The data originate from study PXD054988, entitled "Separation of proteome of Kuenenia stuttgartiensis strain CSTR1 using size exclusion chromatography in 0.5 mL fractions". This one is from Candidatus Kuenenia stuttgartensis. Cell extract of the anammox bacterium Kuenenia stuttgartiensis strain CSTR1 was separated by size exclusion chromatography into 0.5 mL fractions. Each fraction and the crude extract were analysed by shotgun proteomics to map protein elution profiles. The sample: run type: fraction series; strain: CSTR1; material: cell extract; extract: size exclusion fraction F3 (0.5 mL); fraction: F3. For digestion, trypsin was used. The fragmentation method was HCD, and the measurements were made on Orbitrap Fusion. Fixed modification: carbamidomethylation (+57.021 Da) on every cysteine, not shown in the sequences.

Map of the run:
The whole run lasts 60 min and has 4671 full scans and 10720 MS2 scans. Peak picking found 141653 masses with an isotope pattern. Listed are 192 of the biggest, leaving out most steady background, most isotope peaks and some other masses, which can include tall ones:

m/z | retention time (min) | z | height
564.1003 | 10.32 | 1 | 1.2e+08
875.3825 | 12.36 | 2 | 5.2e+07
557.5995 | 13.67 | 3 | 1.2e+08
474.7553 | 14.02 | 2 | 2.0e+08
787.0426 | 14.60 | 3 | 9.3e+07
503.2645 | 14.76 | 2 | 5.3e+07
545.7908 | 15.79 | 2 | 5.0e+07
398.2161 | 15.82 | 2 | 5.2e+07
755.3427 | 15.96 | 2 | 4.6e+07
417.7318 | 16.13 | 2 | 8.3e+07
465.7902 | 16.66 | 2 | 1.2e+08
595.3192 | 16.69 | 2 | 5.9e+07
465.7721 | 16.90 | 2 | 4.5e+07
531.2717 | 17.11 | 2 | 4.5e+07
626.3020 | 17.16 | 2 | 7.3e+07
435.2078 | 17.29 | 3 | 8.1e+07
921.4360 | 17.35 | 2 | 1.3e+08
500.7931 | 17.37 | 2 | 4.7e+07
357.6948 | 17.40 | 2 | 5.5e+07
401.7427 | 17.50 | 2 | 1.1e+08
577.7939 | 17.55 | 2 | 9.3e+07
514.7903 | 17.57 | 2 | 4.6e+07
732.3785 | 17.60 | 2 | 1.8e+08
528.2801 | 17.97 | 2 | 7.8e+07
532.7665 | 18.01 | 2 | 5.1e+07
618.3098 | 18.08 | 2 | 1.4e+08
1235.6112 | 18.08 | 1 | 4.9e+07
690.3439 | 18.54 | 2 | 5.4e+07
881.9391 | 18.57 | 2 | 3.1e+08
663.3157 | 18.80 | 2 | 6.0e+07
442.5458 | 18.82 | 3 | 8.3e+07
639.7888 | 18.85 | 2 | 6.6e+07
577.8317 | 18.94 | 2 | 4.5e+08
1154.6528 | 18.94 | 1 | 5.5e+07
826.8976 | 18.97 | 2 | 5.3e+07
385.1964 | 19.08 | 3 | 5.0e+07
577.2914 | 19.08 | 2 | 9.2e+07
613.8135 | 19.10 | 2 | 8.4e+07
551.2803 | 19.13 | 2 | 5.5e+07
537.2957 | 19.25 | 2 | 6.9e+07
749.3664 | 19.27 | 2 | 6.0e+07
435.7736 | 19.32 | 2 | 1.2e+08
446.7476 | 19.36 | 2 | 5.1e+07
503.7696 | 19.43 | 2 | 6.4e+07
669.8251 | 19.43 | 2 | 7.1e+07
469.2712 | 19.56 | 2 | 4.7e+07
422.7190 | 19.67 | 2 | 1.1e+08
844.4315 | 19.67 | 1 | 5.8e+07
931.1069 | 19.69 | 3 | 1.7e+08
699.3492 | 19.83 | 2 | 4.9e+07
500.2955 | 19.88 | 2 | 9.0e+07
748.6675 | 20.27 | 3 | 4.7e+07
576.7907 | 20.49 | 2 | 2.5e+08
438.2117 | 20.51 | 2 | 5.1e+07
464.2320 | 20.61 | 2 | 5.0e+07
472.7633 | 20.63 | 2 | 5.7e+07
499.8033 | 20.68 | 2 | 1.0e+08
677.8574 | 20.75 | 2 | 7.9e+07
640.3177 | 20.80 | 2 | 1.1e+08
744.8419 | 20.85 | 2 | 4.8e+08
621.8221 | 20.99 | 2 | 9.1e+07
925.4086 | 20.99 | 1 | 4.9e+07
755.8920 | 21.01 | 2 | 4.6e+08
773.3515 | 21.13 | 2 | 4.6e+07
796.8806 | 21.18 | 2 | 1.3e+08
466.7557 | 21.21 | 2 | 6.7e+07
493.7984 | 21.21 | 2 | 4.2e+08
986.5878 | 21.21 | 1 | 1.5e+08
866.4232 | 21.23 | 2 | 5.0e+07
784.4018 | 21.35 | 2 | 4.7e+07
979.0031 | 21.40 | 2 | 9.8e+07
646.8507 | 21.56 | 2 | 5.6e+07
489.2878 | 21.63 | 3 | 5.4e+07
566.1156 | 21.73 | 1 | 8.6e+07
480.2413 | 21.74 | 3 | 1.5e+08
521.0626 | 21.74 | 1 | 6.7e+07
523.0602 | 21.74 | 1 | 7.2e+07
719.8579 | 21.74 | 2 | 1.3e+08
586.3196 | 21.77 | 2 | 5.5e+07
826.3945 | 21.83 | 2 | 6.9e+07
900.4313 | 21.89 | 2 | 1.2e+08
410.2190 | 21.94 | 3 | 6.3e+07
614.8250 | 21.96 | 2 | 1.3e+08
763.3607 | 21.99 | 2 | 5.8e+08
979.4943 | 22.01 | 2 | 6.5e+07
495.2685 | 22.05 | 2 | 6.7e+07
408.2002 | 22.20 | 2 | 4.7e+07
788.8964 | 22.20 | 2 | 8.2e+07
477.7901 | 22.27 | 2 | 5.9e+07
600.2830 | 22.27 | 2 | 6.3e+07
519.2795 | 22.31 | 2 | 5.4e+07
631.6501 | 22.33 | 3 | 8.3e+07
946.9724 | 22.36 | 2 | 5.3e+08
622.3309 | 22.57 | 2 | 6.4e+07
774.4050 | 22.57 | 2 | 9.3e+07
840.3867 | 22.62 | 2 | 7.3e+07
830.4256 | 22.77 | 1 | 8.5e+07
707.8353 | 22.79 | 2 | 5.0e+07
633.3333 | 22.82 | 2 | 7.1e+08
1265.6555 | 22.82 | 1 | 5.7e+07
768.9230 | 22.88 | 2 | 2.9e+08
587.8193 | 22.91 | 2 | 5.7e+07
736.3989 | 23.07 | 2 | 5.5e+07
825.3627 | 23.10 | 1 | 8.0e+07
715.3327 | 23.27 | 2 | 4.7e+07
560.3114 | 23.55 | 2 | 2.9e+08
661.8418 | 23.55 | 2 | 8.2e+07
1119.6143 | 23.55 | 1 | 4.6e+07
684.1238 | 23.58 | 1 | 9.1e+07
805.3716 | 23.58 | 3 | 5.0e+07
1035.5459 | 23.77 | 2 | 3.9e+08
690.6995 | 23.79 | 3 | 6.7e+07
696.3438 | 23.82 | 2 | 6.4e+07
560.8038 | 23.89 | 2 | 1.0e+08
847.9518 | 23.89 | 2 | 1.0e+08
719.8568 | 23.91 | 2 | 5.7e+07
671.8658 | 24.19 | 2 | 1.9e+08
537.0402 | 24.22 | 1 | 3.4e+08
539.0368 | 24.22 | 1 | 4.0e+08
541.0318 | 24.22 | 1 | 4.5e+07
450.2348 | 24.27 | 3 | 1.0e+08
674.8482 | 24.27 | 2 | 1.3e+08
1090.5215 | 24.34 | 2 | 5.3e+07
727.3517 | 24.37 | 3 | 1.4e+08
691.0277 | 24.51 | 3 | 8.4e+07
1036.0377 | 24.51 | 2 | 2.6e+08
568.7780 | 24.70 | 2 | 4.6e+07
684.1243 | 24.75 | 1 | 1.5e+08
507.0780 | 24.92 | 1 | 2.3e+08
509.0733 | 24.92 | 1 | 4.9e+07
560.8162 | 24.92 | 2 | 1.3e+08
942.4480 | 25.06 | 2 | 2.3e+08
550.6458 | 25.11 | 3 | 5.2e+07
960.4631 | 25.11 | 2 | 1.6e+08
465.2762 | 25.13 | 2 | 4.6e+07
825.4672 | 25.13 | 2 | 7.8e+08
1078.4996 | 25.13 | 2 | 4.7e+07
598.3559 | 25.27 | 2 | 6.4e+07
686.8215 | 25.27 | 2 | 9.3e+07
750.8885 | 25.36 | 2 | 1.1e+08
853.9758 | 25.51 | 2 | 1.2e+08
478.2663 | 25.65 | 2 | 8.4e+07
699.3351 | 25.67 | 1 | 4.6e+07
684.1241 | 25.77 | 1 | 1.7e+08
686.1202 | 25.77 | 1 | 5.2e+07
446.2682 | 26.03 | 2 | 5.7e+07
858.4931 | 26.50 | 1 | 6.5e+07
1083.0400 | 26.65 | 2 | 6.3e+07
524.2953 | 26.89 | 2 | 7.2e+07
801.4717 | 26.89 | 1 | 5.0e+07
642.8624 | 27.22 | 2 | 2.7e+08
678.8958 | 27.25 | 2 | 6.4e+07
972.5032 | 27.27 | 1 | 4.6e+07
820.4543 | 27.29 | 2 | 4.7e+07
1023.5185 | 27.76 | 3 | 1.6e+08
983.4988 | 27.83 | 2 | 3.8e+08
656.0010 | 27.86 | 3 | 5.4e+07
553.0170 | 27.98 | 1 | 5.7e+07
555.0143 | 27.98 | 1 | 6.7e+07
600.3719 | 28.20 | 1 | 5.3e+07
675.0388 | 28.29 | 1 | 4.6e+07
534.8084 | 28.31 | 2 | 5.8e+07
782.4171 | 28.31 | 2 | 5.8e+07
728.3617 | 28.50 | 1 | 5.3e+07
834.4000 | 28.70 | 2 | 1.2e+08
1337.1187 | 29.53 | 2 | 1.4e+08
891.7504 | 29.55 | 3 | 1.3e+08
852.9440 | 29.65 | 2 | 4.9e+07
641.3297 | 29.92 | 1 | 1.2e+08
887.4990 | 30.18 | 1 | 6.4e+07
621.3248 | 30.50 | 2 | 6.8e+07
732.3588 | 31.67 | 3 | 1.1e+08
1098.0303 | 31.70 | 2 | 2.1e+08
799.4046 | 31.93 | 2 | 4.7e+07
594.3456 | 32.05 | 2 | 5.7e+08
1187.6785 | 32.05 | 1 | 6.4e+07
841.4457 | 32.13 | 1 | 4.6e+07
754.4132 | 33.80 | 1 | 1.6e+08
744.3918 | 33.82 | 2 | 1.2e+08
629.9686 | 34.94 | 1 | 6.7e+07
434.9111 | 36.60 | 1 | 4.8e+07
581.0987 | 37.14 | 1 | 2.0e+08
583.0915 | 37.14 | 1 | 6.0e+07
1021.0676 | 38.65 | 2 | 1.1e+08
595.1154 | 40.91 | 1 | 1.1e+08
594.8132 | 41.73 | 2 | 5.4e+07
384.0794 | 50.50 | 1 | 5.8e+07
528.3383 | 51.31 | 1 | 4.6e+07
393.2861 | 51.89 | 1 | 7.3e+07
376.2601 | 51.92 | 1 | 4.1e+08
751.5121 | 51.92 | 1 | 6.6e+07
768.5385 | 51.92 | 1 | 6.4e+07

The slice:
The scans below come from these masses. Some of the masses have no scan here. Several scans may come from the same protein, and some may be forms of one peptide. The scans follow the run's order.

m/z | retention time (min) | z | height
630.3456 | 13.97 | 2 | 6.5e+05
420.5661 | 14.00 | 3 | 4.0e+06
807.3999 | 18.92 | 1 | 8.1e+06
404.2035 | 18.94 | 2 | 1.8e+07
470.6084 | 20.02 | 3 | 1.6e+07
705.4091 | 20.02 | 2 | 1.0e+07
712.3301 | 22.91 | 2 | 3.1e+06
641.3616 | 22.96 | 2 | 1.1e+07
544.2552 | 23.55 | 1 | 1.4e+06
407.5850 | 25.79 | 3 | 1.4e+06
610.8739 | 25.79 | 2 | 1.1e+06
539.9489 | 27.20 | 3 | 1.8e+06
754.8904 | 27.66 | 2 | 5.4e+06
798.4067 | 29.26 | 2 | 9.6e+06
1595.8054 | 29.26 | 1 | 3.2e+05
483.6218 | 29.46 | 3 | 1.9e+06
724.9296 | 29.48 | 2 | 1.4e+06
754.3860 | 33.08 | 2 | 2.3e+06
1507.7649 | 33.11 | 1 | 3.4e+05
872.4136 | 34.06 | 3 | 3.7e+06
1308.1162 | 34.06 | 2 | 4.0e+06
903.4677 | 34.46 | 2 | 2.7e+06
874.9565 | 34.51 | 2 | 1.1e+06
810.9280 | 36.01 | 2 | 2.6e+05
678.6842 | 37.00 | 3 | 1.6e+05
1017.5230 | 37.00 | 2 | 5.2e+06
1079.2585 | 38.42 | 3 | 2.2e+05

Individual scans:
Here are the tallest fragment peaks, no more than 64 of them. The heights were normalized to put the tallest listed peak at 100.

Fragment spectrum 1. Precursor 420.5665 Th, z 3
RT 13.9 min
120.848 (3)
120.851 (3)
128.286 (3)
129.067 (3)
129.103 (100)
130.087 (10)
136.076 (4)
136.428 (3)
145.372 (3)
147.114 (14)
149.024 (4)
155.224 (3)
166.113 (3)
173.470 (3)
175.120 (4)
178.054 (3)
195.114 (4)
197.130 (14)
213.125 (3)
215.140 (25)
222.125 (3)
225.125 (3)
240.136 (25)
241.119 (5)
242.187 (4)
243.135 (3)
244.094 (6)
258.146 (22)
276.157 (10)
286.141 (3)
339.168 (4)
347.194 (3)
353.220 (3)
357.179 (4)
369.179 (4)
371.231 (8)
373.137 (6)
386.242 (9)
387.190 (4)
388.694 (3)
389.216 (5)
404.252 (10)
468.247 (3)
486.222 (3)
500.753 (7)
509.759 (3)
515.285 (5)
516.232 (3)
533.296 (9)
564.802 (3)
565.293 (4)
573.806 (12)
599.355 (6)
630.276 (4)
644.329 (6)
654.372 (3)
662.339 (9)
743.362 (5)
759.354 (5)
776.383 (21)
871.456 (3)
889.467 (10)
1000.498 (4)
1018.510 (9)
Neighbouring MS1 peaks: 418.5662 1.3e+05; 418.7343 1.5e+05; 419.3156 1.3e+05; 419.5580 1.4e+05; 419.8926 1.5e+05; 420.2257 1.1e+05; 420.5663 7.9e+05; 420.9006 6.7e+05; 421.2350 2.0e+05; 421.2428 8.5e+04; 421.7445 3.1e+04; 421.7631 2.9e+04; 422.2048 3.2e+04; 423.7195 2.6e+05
Candidate: IKEINEEKEK (prob. 0.99)
Peaks accounted for: y1-H2O 129.103, y1-NH3 130.087, y1 147.114, int EI-CO 215.140, int EI-H2O 225.125, b2 242.187, int EI 243.135, int NE 244.094, y2-H2O 258.146, y2 276.157, int EIN-H2O 339.168, b3-H2O 353.220, int EIN 357.179, int EEK-H2O 369.179, b3 371.231, int NEE 373.137, y3-H2O 386.242, int EEK 387.190, y6++ 388.694, y3 404.252, int EINE 486.222, y8-H2O++ 500.753, y8++ 509.759, y4-H2O 515.285, int EEKE 516.232, y4 533.296, y9-H2O++ 564.802, y9-NH3++ 565.293, y9++ 573.806, y5-H2O 644.329, y5 662.339, y6-NH3 759.354, y6 776.383, y7-H2O 871.456, y7 889.467, y8-H2O 1000.498, y8 1018.510

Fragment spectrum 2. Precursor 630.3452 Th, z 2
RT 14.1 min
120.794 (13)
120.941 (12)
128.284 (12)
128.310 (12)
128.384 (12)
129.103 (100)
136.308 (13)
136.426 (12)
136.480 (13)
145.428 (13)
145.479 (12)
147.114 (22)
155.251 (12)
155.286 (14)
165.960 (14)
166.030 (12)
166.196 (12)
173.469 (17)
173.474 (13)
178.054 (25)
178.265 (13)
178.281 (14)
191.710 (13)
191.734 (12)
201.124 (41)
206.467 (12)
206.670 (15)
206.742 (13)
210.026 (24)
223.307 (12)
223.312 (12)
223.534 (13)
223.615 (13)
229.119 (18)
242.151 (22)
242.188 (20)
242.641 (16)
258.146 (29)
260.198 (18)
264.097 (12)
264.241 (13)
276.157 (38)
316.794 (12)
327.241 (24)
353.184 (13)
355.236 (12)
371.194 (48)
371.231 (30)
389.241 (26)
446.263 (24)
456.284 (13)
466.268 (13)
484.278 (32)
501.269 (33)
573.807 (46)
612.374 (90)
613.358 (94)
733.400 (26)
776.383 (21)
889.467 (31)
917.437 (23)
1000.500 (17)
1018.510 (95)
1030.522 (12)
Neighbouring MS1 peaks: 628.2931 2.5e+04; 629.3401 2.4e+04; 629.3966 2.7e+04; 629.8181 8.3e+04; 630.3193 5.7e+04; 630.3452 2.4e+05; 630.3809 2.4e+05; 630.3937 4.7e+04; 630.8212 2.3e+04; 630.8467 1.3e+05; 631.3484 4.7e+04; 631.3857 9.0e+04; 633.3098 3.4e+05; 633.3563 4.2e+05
Same neutral mass as scan 1, at another charge and at about the same time. Recurring here: that scan's b2, b3, y1, y2, y6, y7, y8 and y9++.
Candidate: IKEINEEKEK (prob. 0.99)
Peaks accounted for: y1-H2O 129.103, y1 147.114, b2 242.188, y2-H2O 258.146, y2 276.157, b3 371.231, y9++ 573.807, y6 776.383, y7 889.467, y8-H2O 1000.500, y8 1018.510

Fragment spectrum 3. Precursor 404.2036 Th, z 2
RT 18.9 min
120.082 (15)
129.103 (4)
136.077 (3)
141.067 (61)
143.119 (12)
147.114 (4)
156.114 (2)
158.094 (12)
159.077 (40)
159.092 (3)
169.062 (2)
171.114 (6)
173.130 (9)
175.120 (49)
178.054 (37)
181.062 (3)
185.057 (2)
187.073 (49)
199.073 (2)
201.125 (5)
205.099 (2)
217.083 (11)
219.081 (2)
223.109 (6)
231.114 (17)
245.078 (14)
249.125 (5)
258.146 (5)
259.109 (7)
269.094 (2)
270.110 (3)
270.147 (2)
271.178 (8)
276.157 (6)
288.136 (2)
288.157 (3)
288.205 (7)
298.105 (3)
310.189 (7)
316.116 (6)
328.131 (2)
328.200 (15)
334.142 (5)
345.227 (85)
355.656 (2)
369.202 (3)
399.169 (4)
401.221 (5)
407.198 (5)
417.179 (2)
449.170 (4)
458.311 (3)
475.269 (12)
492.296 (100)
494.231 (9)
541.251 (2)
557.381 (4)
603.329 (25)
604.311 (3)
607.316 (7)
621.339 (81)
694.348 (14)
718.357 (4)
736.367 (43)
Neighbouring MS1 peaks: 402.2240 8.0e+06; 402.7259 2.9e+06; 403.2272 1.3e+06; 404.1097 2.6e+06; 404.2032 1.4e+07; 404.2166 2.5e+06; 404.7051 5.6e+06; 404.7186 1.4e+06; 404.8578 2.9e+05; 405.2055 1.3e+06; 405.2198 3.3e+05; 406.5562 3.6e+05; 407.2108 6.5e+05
Candidate: ADEFGIR (prob. 0.99)
Peaks accounted for: immonium F 120.082, int GI-CO 143.119, y1-NH3 158.094, a2 159.077, b2-H2O 169.062, int GI 171.114, y1 175.120, b2 187.073, int FG 205.099, int DE-CO 217.083, int DE 245.078, y2-NH3 271.178, y2 288.205, b3-H2O 298.105, b3 316.116, y3-NH3 328.200, int EFG 334.142, y3 345.227, int DEFG 449.170, y4-NH3 475.269, y4 492.296, y5-H2O 603.329, y5-NH3 604.311, y5 621.339, y6-H2O 718.357, y6 736.367

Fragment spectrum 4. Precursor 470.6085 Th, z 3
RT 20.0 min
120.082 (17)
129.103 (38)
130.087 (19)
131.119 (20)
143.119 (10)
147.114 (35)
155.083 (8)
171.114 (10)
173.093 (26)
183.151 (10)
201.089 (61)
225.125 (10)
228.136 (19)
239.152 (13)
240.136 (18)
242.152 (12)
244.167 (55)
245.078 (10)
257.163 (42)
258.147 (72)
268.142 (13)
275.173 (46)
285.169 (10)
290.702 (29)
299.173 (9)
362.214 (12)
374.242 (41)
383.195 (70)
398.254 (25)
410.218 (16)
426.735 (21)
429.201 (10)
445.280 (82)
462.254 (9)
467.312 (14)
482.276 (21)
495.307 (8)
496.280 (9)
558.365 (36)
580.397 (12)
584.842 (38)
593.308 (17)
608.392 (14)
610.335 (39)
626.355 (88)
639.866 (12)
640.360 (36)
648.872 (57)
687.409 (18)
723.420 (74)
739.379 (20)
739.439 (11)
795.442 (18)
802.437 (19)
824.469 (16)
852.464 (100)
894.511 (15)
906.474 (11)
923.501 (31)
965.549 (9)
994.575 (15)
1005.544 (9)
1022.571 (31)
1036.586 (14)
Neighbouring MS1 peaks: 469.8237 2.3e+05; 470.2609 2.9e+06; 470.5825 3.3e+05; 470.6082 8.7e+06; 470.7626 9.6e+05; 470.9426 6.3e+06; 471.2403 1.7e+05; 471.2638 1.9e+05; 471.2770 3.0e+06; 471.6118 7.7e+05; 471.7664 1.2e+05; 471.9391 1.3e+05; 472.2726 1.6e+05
Candidate: LQRPIDELAVQK (prob. 0.99)
Peaks accounted for: y1-H2O 129.103, y1-NH3 130.087, int AV-CO 143.119, y1 147.114, int AV 171.114, b2-NH3 225.125, int VQ 228.136, b4-H2O++ 239.152, b2 242.152, int DE 245.078, y2-H2O 257.163, y2-NH3 258.147, y2 275.173, int QR 285.169, int AVQ 299.173, b6++ 362.214, y3 374.242, b3 398.254, b7++ 426.735, int DELA 429.201, y4 445.280, a4 467.312, int RPID 482.276, b4 495.307, y5 558.365, a5 580.397, y10++ 584.842, b5 608.392, y11-H2O++ 639.866, y11-NH3++ 640.360, y11++ 648.872, y6 687.409, b6 723.420, y7 802.437, a7 824.469, b7 852.464, b8 965.549, b9 1036.586

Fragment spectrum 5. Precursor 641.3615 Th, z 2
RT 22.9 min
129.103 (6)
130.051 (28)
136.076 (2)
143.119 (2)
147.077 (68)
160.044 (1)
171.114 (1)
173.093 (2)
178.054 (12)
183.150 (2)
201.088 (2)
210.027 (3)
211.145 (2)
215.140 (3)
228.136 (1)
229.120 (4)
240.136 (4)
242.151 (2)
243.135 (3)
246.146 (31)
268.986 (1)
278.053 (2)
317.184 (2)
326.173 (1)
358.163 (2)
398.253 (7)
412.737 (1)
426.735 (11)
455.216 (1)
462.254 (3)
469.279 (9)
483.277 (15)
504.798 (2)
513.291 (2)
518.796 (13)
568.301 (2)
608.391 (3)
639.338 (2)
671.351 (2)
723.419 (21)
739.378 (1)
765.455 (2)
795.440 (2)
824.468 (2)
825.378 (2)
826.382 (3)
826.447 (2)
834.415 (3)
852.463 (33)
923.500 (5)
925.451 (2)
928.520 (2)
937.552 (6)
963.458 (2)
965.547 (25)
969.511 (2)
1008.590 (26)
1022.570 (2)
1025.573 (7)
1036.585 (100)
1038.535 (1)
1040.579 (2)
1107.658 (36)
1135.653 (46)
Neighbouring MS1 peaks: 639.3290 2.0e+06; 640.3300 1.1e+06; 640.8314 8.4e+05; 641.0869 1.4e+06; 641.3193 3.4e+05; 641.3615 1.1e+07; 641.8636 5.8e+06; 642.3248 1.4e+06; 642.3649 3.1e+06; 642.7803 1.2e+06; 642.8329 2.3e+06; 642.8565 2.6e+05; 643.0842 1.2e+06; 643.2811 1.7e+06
Against scan 4, this peptide measures about 128.10 Da lighter. The peaks in common include scan 4's b2, b3, b5, b6, b7, b7++, b8 and b9. Shifted by that mass: that scan's y2 to 147.077 (y1 here), y3 to 246.146 (y2 here), y4 to 317.184 (y3 here).
Candidate: LQRPIDELAVQ (prob. 0.99)
Peaks accounted for: y1-NH3 130.051, int AV-CO 143.119, y1 147.077, int AV 171.114, int PI-CO 183.150, int PI 211.145, int EL-CO 215.140, y2-H2O 228.136, y2-NH3 229.120, b2 242.151, int EL 243.135, y2 246.146, y3 317.184, int PID 326.173, int IDE 358.163, b3 398.253, b7++ 426.735, int PIDE 455.216, b8++ 483.277, b9++ 518.796, int PIDEL 568.301, b5 608.391, int PIDELA 639.338, b6 723.419, a7 824.468, b7 852.463, a8 937.552, b8 965.547, a9 1008.590, y9-H2O 1022.570, b9 1036.585, y9 1040.579, a10 1107.658, b10 1135.653

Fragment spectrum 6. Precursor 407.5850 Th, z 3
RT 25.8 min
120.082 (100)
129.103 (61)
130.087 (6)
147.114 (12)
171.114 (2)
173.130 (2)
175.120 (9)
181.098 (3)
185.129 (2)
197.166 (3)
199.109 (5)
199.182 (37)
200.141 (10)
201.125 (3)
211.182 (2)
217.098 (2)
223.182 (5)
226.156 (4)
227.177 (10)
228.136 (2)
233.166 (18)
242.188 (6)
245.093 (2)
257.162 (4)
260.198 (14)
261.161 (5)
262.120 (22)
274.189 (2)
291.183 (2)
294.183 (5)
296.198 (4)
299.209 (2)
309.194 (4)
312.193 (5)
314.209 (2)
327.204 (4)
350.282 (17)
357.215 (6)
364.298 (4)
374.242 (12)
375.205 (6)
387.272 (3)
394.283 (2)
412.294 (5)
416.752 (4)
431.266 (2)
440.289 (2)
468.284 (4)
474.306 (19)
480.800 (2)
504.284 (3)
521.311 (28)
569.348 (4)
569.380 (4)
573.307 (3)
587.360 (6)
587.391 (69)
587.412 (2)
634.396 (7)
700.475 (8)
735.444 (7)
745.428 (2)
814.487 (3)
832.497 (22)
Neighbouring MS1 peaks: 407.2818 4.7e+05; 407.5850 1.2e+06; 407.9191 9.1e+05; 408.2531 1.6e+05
Candidate: FIKPTIFNLK (prob. 0.99)
Peaks accounted for: immonium F 120.082, y1-H2O 129.103, y1-NH3 130.087, y1 147.114, int PT-CO 171.114, int PT-H2O 181.098, int PT 199.109, int NL-CO 200.141, int KP 226.156, int NL 228.136, a2 233.166, y2-H2O 242.188, y2 260.198, b2 261.161, int FN 262.120, b5++ 294.183, int KPT-H2O 309.194, int PTI 312.193, int KPT 327.204, y3-NH3 357.215, y3 374.242, int IFN 375.205, y7++ 416.752, int IKPT 440.289, y8++ 480.800, y4-NH3 504.284, y4 521.311, b5-H2O 569.348, int PTIFN 573.307, b5 587.360, y5 634.396, y6 735.444, y7-H2O 814.487, y7 832.497

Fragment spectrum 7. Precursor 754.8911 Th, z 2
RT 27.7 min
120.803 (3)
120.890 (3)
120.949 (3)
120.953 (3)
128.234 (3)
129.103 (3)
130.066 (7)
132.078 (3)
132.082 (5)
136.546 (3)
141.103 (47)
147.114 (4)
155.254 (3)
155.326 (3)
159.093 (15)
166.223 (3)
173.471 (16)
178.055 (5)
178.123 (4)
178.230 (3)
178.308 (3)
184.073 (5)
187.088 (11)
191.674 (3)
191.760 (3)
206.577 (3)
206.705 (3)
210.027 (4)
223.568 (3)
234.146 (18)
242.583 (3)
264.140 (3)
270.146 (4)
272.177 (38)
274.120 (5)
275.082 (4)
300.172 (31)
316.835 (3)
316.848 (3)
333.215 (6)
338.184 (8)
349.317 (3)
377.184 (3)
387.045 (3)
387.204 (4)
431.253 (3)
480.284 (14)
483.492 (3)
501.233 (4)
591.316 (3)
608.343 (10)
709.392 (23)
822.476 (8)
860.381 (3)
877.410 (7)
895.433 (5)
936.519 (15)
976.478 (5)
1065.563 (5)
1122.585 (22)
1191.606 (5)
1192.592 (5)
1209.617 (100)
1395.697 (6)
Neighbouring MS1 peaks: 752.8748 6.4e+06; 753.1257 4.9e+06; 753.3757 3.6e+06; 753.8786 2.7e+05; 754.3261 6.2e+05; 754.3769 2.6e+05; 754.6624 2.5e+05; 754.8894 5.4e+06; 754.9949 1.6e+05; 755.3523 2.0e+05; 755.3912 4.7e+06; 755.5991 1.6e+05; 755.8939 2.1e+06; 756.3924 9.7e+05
Candidate: IWSGENLTQFVSK (prob. 0.99)
Peaks accounted for: y1-H2O 129.103, y1 147.114, immonium W 159.093, y2 234.146, a2 272.177, int WS 274.120, b2 300.172, y3 333.215, int TQF 377.184, b3 387.204, y4 480.284, y5-NH3 591.316, y5 608.343, y6 709.392, y7 822.476, y8 936.519, y9 1065.563, y10 1122.585, y11-H2O 1191.606, y11-NH3 1192.592, y11 1209.617, y12 1395.697

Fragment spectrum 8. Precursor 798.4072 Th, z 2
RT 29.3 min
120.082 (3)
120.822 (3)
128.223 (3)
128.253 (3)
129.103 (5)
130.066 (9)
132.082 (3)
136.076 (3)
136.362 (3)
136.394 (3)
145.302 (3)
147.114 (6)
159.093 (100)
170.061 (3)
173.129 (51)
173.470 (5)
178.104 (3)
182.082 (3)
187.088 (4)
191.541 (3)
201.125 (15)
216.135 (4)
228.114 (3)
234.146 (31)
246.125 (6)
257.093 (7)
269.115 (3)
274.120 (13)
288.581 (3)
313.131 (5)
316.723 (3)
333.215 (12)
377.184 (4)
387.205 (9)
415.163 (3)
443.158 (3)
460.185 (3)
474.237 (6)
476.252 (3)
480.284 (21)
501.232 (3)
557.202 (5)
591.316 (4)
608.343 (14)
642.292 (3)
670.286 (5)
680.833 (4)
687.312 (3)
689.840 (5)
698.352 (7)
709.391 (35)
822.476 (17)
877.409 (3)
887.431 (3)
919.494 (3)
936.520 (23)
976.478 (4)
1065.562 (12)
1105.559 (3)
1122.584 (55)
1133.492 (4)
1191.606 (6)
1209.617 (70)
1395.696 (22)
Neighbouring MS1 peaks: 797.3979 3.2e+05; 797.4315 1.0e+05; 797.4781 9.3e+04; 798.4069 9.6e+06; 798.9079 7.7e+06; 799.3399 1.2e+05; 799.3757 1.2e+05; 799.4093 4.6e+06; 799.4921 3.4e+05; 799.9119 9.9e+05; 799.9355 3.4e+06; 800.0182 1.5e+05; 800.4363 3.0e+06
Compared with scan 7, this peptide measures about 87.03 Da heavier. The peaks in common include scan 7's y5, y6, y7, y8, y9, y10, y11 and y12. Moved by the same mass: scan 7's b2 to 387.205 (b3 here), b3 to 474.237 (b4 here).
Candidate: SIWSGENLTQFVSK (prob. 0.99)
Peaks accounted for: immonium F 120.082, y1-H2O 129.103, y1 147.114, immonium W 159.093, a2 173.129, b2 201.125, y2-H2O 216.135, y2 234.146, int WS-CO 246.125, int WS 274.120, y3 333.215, int TQF 377.184, b3 387.205, int WSGE 460.185, b4 474.237, int TQFV 476.252, y4 480.284, y5-NH3 591.316, y5 608.343, b6-H2O 642.292, y12-NH3++ 689.840, y12++ 698.352, y6 709.391, y7 822.476, b8 887.431, y8-NH3 919.494, y8 936.520, y9 1065.562, y10-NH3 1105.559, y10 1122.584, y11-H2O 1191.606, y11 1209.617, y12 1395.696

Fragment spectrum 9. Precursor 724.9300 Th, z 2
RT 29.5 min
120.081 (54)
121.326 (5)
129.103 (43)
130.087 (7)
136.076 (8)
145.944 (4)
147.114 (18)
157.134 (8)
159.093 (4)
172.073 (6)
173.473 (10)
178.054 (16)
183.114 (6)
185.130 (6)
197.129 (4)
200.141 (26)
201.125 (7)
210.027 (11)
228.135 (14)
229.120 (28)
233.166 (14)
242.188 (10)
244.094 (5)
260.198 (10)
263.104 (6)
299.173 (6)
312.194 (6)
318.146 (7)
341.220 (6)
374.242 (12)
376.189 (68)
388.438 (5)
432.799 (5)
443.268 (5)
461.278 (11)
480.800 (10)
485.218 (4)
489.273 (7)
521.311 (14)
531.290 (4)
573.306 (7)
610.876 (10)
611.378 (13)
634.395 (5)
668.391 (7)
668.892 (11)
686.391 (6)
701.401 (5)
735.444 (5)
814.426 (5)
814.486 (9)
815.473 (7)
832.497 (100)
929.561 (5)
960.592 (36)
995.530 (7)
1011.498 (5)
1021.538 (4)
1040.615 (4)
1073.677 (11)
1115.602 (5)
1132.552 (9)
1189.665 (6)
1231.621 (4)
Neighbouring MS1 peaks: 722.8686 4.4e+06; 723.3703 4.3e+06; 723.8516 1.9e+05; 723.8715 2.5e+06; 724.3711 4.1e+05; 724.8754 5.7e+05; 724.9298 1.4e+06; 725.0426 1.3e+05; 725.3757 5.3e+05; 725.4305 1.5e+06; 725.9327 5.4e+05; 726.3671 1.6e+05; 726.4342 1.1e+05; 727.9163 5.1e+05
Relative to scan 6, the neutral mass is about 228.11 Da heavier. The peaks in common include that scan's y1, y2, y3, y4, y5, y6, y7 and y8++. Shifted by that mass: scan 6's b2 to 489.273 (b4 here), b5 to 815.473 (b7 here).
Candidate: IDFIKPTIFNLK (prob. 0.99)
Peaks accounted for: immonium F 120.081, y1-H2O 129.103, y1-NH3 130.087, y1 147.114, int NL-CO 200.141, a2 201.125, int NL 228.135, b2 229.120, y2-H2O 242.188, y2 260.198, int DF 263.104, int PTI 312.194, y3 374.242, b3 376.189, a4 461.278, y8++ 480.800, b4 489.273, y4 521.311, int PTIFN 573.306, y10++ 610.876, y10++ iso1 611.378, y5 634.395, y11++ 668.391, y11++ iso1 668.892, int PTIFNL 686.391, y6 735.444, y7-H2O 814.486, b7 815.473, y7 832.497, y8 960.592, y9 1073.677, b10 1189.665

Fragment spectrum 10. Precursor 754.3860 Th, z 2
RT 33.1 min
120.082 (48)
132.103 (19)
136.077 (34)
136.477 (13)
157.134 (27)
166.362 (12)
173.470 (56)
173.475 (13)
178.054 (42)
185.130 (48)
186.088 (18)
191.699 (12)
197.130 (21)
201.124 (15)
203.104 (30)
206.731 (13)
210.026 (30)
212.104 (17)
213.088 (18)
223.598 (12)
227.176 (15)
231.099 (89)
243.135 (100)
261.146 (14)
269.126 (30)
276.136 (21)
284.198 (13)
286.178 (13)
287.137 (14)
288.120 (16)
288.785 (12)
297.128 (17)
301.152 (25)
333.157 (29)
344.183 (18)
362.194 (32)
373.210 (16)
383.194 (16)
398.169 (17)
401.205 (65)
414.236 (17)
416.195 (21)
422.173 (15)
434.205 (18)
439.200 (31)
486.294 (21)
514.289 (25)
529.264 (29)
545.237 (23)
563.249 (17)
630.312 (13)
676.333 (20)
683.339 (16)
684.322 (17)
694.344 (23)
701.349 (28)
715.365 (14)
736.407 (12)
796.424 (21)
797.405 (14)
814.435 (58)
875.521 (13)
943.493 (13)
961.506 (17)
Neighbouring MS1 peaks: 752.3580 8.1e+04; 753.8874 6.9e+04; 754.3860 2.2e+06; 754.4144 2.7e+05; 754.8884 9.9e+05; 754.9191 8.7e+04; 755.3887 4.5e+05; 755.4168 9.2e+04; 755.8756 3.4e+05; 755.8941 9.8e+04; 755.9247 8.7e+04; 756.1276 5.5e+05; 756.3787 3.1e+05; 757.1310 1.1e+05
Candidate: IATDISNVFGQTEL (prob. 0.99)
Peaks accounted for: immonium F 120.082, y1 132.103, a2 157.134, b2 185.130, int GQ 186.088, int IS 201.124, int TE-CO 203.104, int TE-H2O 213.088, int TE 231.099, y2-H2O 243.135, y2 261.146, int GQT-H2O 269.126, b3 286.178, int GQT 287.137, int ATD 288.120, int SNV 301.152, int FGQ 333.157, y3-H2O 344.183, y3 362.194, a4 373.210, b4-H2O 383.194, b4 401.205, int ISNV 414.236, int FGQT 434.205, a5 486.294, b5 514.289, y5-H2O 529.264, y6-H2O 676.333, y6 694.344, b7 715.365, b8-H2O 796.424, b8-NH3 797.405, b8 814.435, b9-H2O 943.493, b9 961.506

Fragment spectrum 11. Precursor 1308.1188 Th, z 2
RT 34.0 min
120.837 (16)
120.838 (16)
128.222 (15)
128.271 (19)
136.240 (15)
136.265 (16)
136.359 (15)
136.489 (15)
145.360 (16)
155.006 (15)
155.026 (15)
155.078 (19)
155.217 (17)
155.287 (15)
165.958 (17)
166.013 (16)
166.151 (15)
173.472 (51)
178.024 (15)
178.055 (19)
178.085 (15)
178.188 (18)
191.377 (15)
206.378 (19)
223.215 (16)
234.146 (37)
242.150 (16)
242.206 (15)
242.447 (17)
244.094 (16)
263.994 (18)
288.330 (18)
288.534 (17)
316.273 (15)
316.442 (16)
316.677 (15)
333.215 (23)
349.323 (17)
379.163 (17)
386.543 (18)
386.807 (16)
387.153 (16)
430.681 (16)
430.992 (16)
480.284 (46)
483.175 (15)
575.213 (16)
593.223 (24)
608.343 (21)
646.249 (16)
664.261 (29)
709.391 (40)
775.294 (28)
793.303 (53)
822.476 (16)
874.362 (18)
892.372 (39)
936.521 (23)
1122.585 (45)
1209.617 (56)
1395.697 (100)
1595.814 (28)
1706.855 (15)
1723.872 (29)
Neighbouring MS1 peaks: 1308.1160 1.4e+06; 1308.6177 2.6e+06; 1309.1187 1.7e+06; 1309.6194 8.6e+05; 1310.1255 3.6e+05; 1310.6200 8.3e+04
Against scan 8, this peptide measures about 1019.42 Da heavier. Recurring here: that scan's y4, y5, y6, y7, y8, y10, y11 and y12.
Candidate: DAGYGEAEVQSIWSGENLTQFVSK (prob. 0.99)
Peaks accounted for: y2 234.146, b3 244.094, y3 333.215, int GEAE 387.153, y4 480.284, b6-H2O 575.213, b6 593.223, y5 608.343, b7-H2O 646.249, b7 664.261, y6 709.391, b8-H2O 775.294, b8 793.303, y7 822.476, b9-H2O 874.362, b9 892.372, y8 936.521, y10 1122.585, y11 1209.617, y12 1395.697, y14 1595.814, y15-NH3 1706.855, y15 1723.872

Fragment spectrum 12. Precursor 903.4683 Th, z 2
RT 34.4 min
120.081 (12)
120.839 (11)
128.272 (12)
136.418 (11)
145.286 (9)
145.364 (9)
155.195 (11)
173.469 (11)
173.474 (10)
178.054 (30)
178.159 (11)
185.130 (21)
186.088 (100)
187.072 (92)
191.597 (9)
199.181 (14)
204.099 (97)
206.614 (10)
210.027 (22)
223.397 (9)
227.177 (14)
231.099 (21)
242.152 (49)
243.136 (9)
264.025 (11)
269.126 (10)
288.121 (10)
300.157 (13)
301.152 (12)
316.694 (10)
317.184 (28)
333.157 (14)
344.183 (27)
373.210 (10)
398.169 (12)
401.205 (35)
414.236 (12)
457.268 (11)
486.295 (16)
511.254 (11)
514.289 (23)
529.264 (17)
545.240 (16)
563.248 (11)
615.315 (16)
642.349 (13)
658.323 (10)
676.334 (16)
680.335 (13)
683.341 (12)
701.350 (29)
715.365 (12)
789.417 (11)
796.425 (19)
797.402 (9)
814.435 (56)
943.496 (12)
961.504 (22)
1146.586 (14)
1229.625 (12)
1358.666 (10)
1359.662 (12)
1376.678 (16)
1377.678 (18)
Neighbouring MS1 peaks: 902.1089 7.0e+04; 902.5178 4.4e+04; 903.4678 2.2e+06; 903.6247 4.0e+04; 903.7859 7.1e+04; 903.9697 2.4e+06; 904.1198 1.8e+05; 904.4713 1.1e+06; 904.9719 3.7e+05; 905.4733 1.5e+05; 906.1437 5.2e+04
Compared with scan 10, the neutral mass is about 298.16 Da heavier. The peaks in common include scan 10's b2, b4, b5, b7, b8 and b9.
Candidate: IATDISNVFGQTELLQG (prob. 0.99)
Peaks accounted for: immonium F 120.081, b2 185.130, y2-H2O 186.088, y2-NH3 187.072, int LL-CO 199.181, y2 204.099, int LL 227.177, int TE 231.099, int LQ 242.152, int EL 243.136, int ATD 288.121, y3-NH3 300.157, int SNV 301.152, y3 317.184, int FGQ 333.157, int TEL 344.183, a4 373.210, b4 401.205, int ISNV 414.236, int TELL 457.268, a5 486.295, b5 514.289, y6-H2O 642.349, b7 715.365, b8-H2O 796.425, b8-NH3 797.402, b8 814.435, b9-H2O 943.496, b9 961.504, b11 1146.586, b12-H2O 1229.625, b13-H2O 1358.666, b13-NH3 1359.662, b13 1376.678, b13 iso1 1377.678

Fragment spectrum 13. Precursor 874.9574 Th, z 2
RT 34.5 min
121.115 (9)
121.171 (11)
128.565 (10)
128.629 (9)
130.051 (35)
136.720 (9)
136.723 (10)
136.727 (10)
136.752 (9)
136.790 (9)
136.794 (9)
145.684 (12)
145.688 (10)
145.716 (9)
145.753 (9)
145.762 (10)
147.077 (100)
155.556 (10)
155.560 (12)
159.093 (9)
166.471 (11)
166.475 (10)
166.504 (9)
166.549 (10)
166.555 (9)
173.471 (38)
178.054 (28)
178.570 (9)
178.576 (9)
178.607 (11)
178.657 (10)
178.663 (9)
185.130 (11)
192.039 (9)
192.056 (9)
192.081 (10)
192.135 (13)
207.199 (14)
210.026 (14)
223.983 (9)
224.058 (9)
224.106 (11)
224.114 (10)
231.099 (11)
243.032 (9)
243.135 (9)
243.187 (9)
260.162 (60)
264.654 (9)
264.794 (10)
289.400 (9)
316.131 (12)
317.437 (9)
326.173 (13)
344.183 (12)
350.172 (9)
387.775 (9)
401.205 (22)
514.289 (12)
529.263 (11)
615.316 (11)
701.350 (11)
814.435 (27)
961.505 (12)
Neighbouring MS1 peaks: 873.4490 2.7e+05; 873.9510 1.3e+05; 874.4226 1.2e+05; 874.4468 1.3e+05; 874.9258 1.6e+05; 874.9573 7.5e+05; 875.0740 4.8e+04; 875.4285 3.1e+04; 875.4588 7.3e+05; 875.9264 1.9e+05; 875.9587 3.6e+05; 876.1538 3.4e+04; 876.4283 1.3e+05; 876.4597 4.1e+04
Compared with scan 12, this peptide measures about 57.02 Da lighter. The peaks in common include that scan's b2, b4, b5, b8 and b9. Shifted by that mass: scan 12's y2 to 147.077 (y1 here), y3 to 260.162 (y2 here).
Candidate: IATDISNVFGQTELLQ (prob. 0.90)
Peaks accounted for: y1-NH3 130.051, y1 147.077, b2 185.130, y2-NH3 243.135, y2 260.162, int TEL-H2O 326.173, int TEL 344.183, b4 401.205, b5 514.289, b8 814.435, b9 961.505

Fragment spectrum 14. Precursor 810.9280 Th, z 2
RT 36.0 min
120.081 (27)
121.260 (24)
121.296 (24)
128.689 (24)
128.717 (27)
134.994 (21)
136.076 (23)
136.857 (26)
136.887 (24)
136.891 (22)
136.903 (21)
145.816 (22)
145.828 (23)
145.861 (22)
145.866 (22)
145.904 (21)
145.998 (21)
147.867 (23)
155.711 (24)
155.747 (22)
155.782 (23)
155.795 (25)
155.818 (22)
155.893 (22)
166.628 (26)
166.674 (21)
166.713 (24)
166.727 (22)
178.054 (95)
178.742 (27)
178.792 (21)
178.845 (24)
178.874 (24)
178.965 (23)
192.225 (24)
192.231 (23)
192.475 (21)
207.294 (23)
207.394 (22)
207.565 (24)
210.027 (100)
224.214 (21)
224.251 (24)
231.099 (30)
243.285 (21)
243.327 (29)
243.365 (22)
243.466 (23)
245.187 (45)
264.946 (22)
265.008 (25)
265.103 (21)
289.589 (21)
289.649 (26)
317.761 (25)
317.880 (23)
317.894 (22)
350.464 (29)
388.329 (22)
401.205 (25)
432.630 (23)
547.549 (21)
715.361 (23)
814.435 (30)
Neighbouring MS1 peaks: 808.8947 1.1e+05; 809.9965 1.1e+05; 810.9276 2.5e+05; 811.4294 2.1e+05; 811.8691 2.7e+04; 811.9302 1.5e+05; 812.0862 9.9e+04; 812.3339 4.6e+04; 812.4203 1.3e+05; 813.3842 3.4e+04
Compared with scan 10, this peptide measures about 113.08 Da heavier. Shared peaks include scan 10's b4, b7 and b8. Moved by the same mass: scan 10's y1 to 245.187 (y2 here).
Candidate: IATDISNVFGQTELL (prob. 0.70) or something unlisted (prob. 0.30)
Peaks accounted for: immonium F 120.081, y2 245.187, b4 401.205, b7 715.361, b8 814.435

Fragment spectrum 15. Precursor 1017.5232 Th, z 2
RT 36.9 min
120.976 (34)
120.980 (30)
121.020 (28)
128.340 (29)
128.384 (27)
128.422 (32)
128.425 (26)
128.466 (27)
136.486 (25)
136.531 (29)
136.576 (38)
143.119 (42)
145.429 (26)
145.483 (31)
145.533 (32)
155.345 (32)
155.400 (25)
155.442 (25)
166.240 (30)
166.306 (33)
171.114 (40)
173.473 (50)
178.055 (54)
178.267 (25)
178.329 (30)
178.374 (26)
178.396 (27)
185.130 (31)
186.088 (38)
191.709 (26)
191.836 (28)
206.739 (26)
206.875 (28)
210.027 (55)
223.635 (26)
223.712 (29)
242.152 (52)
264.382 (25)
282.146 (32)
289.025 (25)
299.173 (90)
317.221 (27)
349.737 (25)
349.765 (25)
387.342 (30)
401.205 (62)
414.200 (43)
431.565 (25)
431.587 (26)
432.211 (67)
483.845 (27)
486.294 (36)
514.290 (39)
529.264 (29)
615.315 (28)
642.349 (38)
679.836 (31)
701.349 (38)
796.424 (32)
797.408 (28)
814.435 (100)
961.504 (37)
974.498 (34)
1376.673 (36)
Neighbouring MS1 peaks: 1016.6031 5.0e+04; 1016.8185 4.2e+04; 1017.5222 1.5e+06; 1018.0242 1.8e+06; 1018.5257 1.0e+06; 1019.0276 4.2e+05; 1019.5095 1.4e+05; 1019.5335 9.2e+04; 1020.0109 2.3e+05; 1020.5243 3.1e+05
Against scan 12, the neutral mass is about 228.11 Da heavier. The peaks in common include scan 12's b2, b4, b5, b8, b9 and b13. Moved by the same mass: scan 12's y2 to 432.211 (y4 here).
Candidate: IATDISNVFGQTELLQGID (prob. 0.90)
Peaks accounted for: b2 185.130, int LQG 299.173, b4 401.205, y4-H2O 414.200, y4 432.211, a5 486.294, b5 514.290, b8-H2O 796.424, b8-NH3 797.408, b8 814.435, b9 961.504, b13 1376.673

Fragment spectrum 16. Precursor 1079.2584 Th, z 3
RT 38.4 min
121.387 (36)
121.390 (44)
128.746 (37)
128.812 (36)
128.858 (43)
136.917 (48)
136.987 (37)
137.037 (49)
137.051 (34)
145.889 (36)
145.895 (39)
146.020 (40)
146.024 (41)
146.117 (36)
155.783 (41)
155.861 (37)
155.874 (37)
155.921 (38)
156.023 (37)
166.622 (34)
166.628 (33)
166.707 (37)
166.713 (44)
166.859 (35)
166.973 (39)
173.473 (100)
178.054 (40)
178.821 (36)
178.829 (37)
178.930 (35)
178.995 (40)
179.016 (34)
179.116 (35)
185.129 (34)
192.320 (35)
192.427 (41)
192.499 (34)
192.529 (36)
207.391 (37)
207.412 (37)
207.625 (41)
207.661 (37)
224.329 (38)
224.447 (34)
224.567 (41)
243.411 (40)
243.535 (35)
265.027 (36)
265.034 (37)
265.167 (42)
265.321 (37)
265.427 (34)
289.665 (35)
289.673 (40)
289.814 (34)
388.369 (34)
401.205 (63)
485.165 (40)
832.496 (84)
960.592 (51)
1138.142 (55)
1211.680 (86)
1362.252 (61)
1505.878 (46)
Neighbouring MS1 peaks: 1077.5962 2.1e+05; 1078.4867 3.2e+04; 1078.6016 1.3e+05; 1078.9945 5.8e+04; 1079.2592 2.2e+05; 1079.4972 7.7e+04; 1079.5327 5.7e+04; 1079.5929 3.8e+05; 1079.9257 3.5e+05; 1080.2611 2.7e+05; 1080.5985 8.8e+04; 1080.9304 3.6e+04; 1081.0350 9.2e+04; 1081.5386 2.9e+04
Candidate: IATDISNVFGQTELLQGIDFIKPTIFNLK (prob. 0.90)
Peaks accounted for: b2 185.129, b4 401.205, y7 832.496, y8 960.592, y20++ 1138.142, y21++ 1211.680, y13 1505.878

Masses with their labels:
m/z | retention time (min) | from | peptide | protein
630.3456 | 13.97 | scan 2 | IKEINEEKEK | secF
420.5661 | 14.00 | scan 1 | IKEINEEKEK | secF
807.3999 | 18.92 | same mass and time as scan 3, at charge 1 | ADEFGIR | secF
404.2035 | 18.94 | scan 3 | ADEFGIR | secF
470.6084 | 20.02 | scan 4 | LQRPIDELAVQK | secF
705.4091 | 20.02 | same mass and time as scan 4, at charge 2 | LQRPIDELAVQK | secF
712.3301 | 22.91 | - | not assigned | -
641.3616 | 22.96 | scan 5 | LQRPIDELAVQ | secF
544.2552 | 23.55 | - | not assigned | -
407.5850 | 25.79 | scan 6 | FIKPTIFNLK | secF
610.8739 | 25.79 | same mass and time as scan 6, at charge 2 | FIKPTIFNLK | secF
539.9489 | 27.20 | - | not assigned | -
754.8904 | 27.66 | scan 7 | IWSGENLTQFVSK | secF
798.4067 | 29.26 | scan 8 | SIWSGENLTQFVSK | secF
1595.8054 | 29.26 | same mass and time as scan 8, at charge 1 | SIWSGENLTQFVSK | secF
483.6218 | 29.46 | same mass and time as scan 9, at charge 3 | IDFIKPTIFNLK | secF
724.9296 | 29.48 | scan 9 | IDFIKPTIFNLK | secF
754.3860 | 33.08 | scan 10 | IATDISNVFGQTEL | secF
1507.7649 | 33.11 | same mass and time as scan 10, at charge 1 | IATDISNVFGQTEL | secF
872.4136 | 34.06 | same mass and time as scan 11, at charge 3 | DAGYGEAEVQSIWSGENLTQFVSK | secF
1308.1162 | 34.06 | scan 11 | DAGYGEAEVQSIWSGENLTQFVSK | secF
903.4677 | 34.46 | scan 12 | IATDISNVFGQTELLQG | secF
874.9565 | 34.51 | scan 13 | IATDISNVFGQTELLQ | secF
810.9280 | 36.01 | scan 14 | IATDISNVFGQTELL (uncertain) | secF, if the peptide is right
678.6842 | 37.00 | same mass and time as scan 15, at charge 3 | IATDISNVFGQTELLQGID | secF
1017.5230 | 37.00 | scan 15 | IATDISNVFGQTELLQGID | secF
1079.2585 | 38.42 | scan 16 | IATDISNVFGQTELLQGIDFIKPTIFNLK | secF

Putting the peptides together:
- Scans 1, 2, 3, 4, 5, 6, 7, 8, 9, 10, 11, 12, 13, 15 and 16: 14 peptides of Multifunctional fusion protein (secF, A0A6G7GKN5, Kuenenia stuttgartiensis). These scans cover residues 569-609 and 612-652 of its 1158 residues. Scan 14 may belong here too.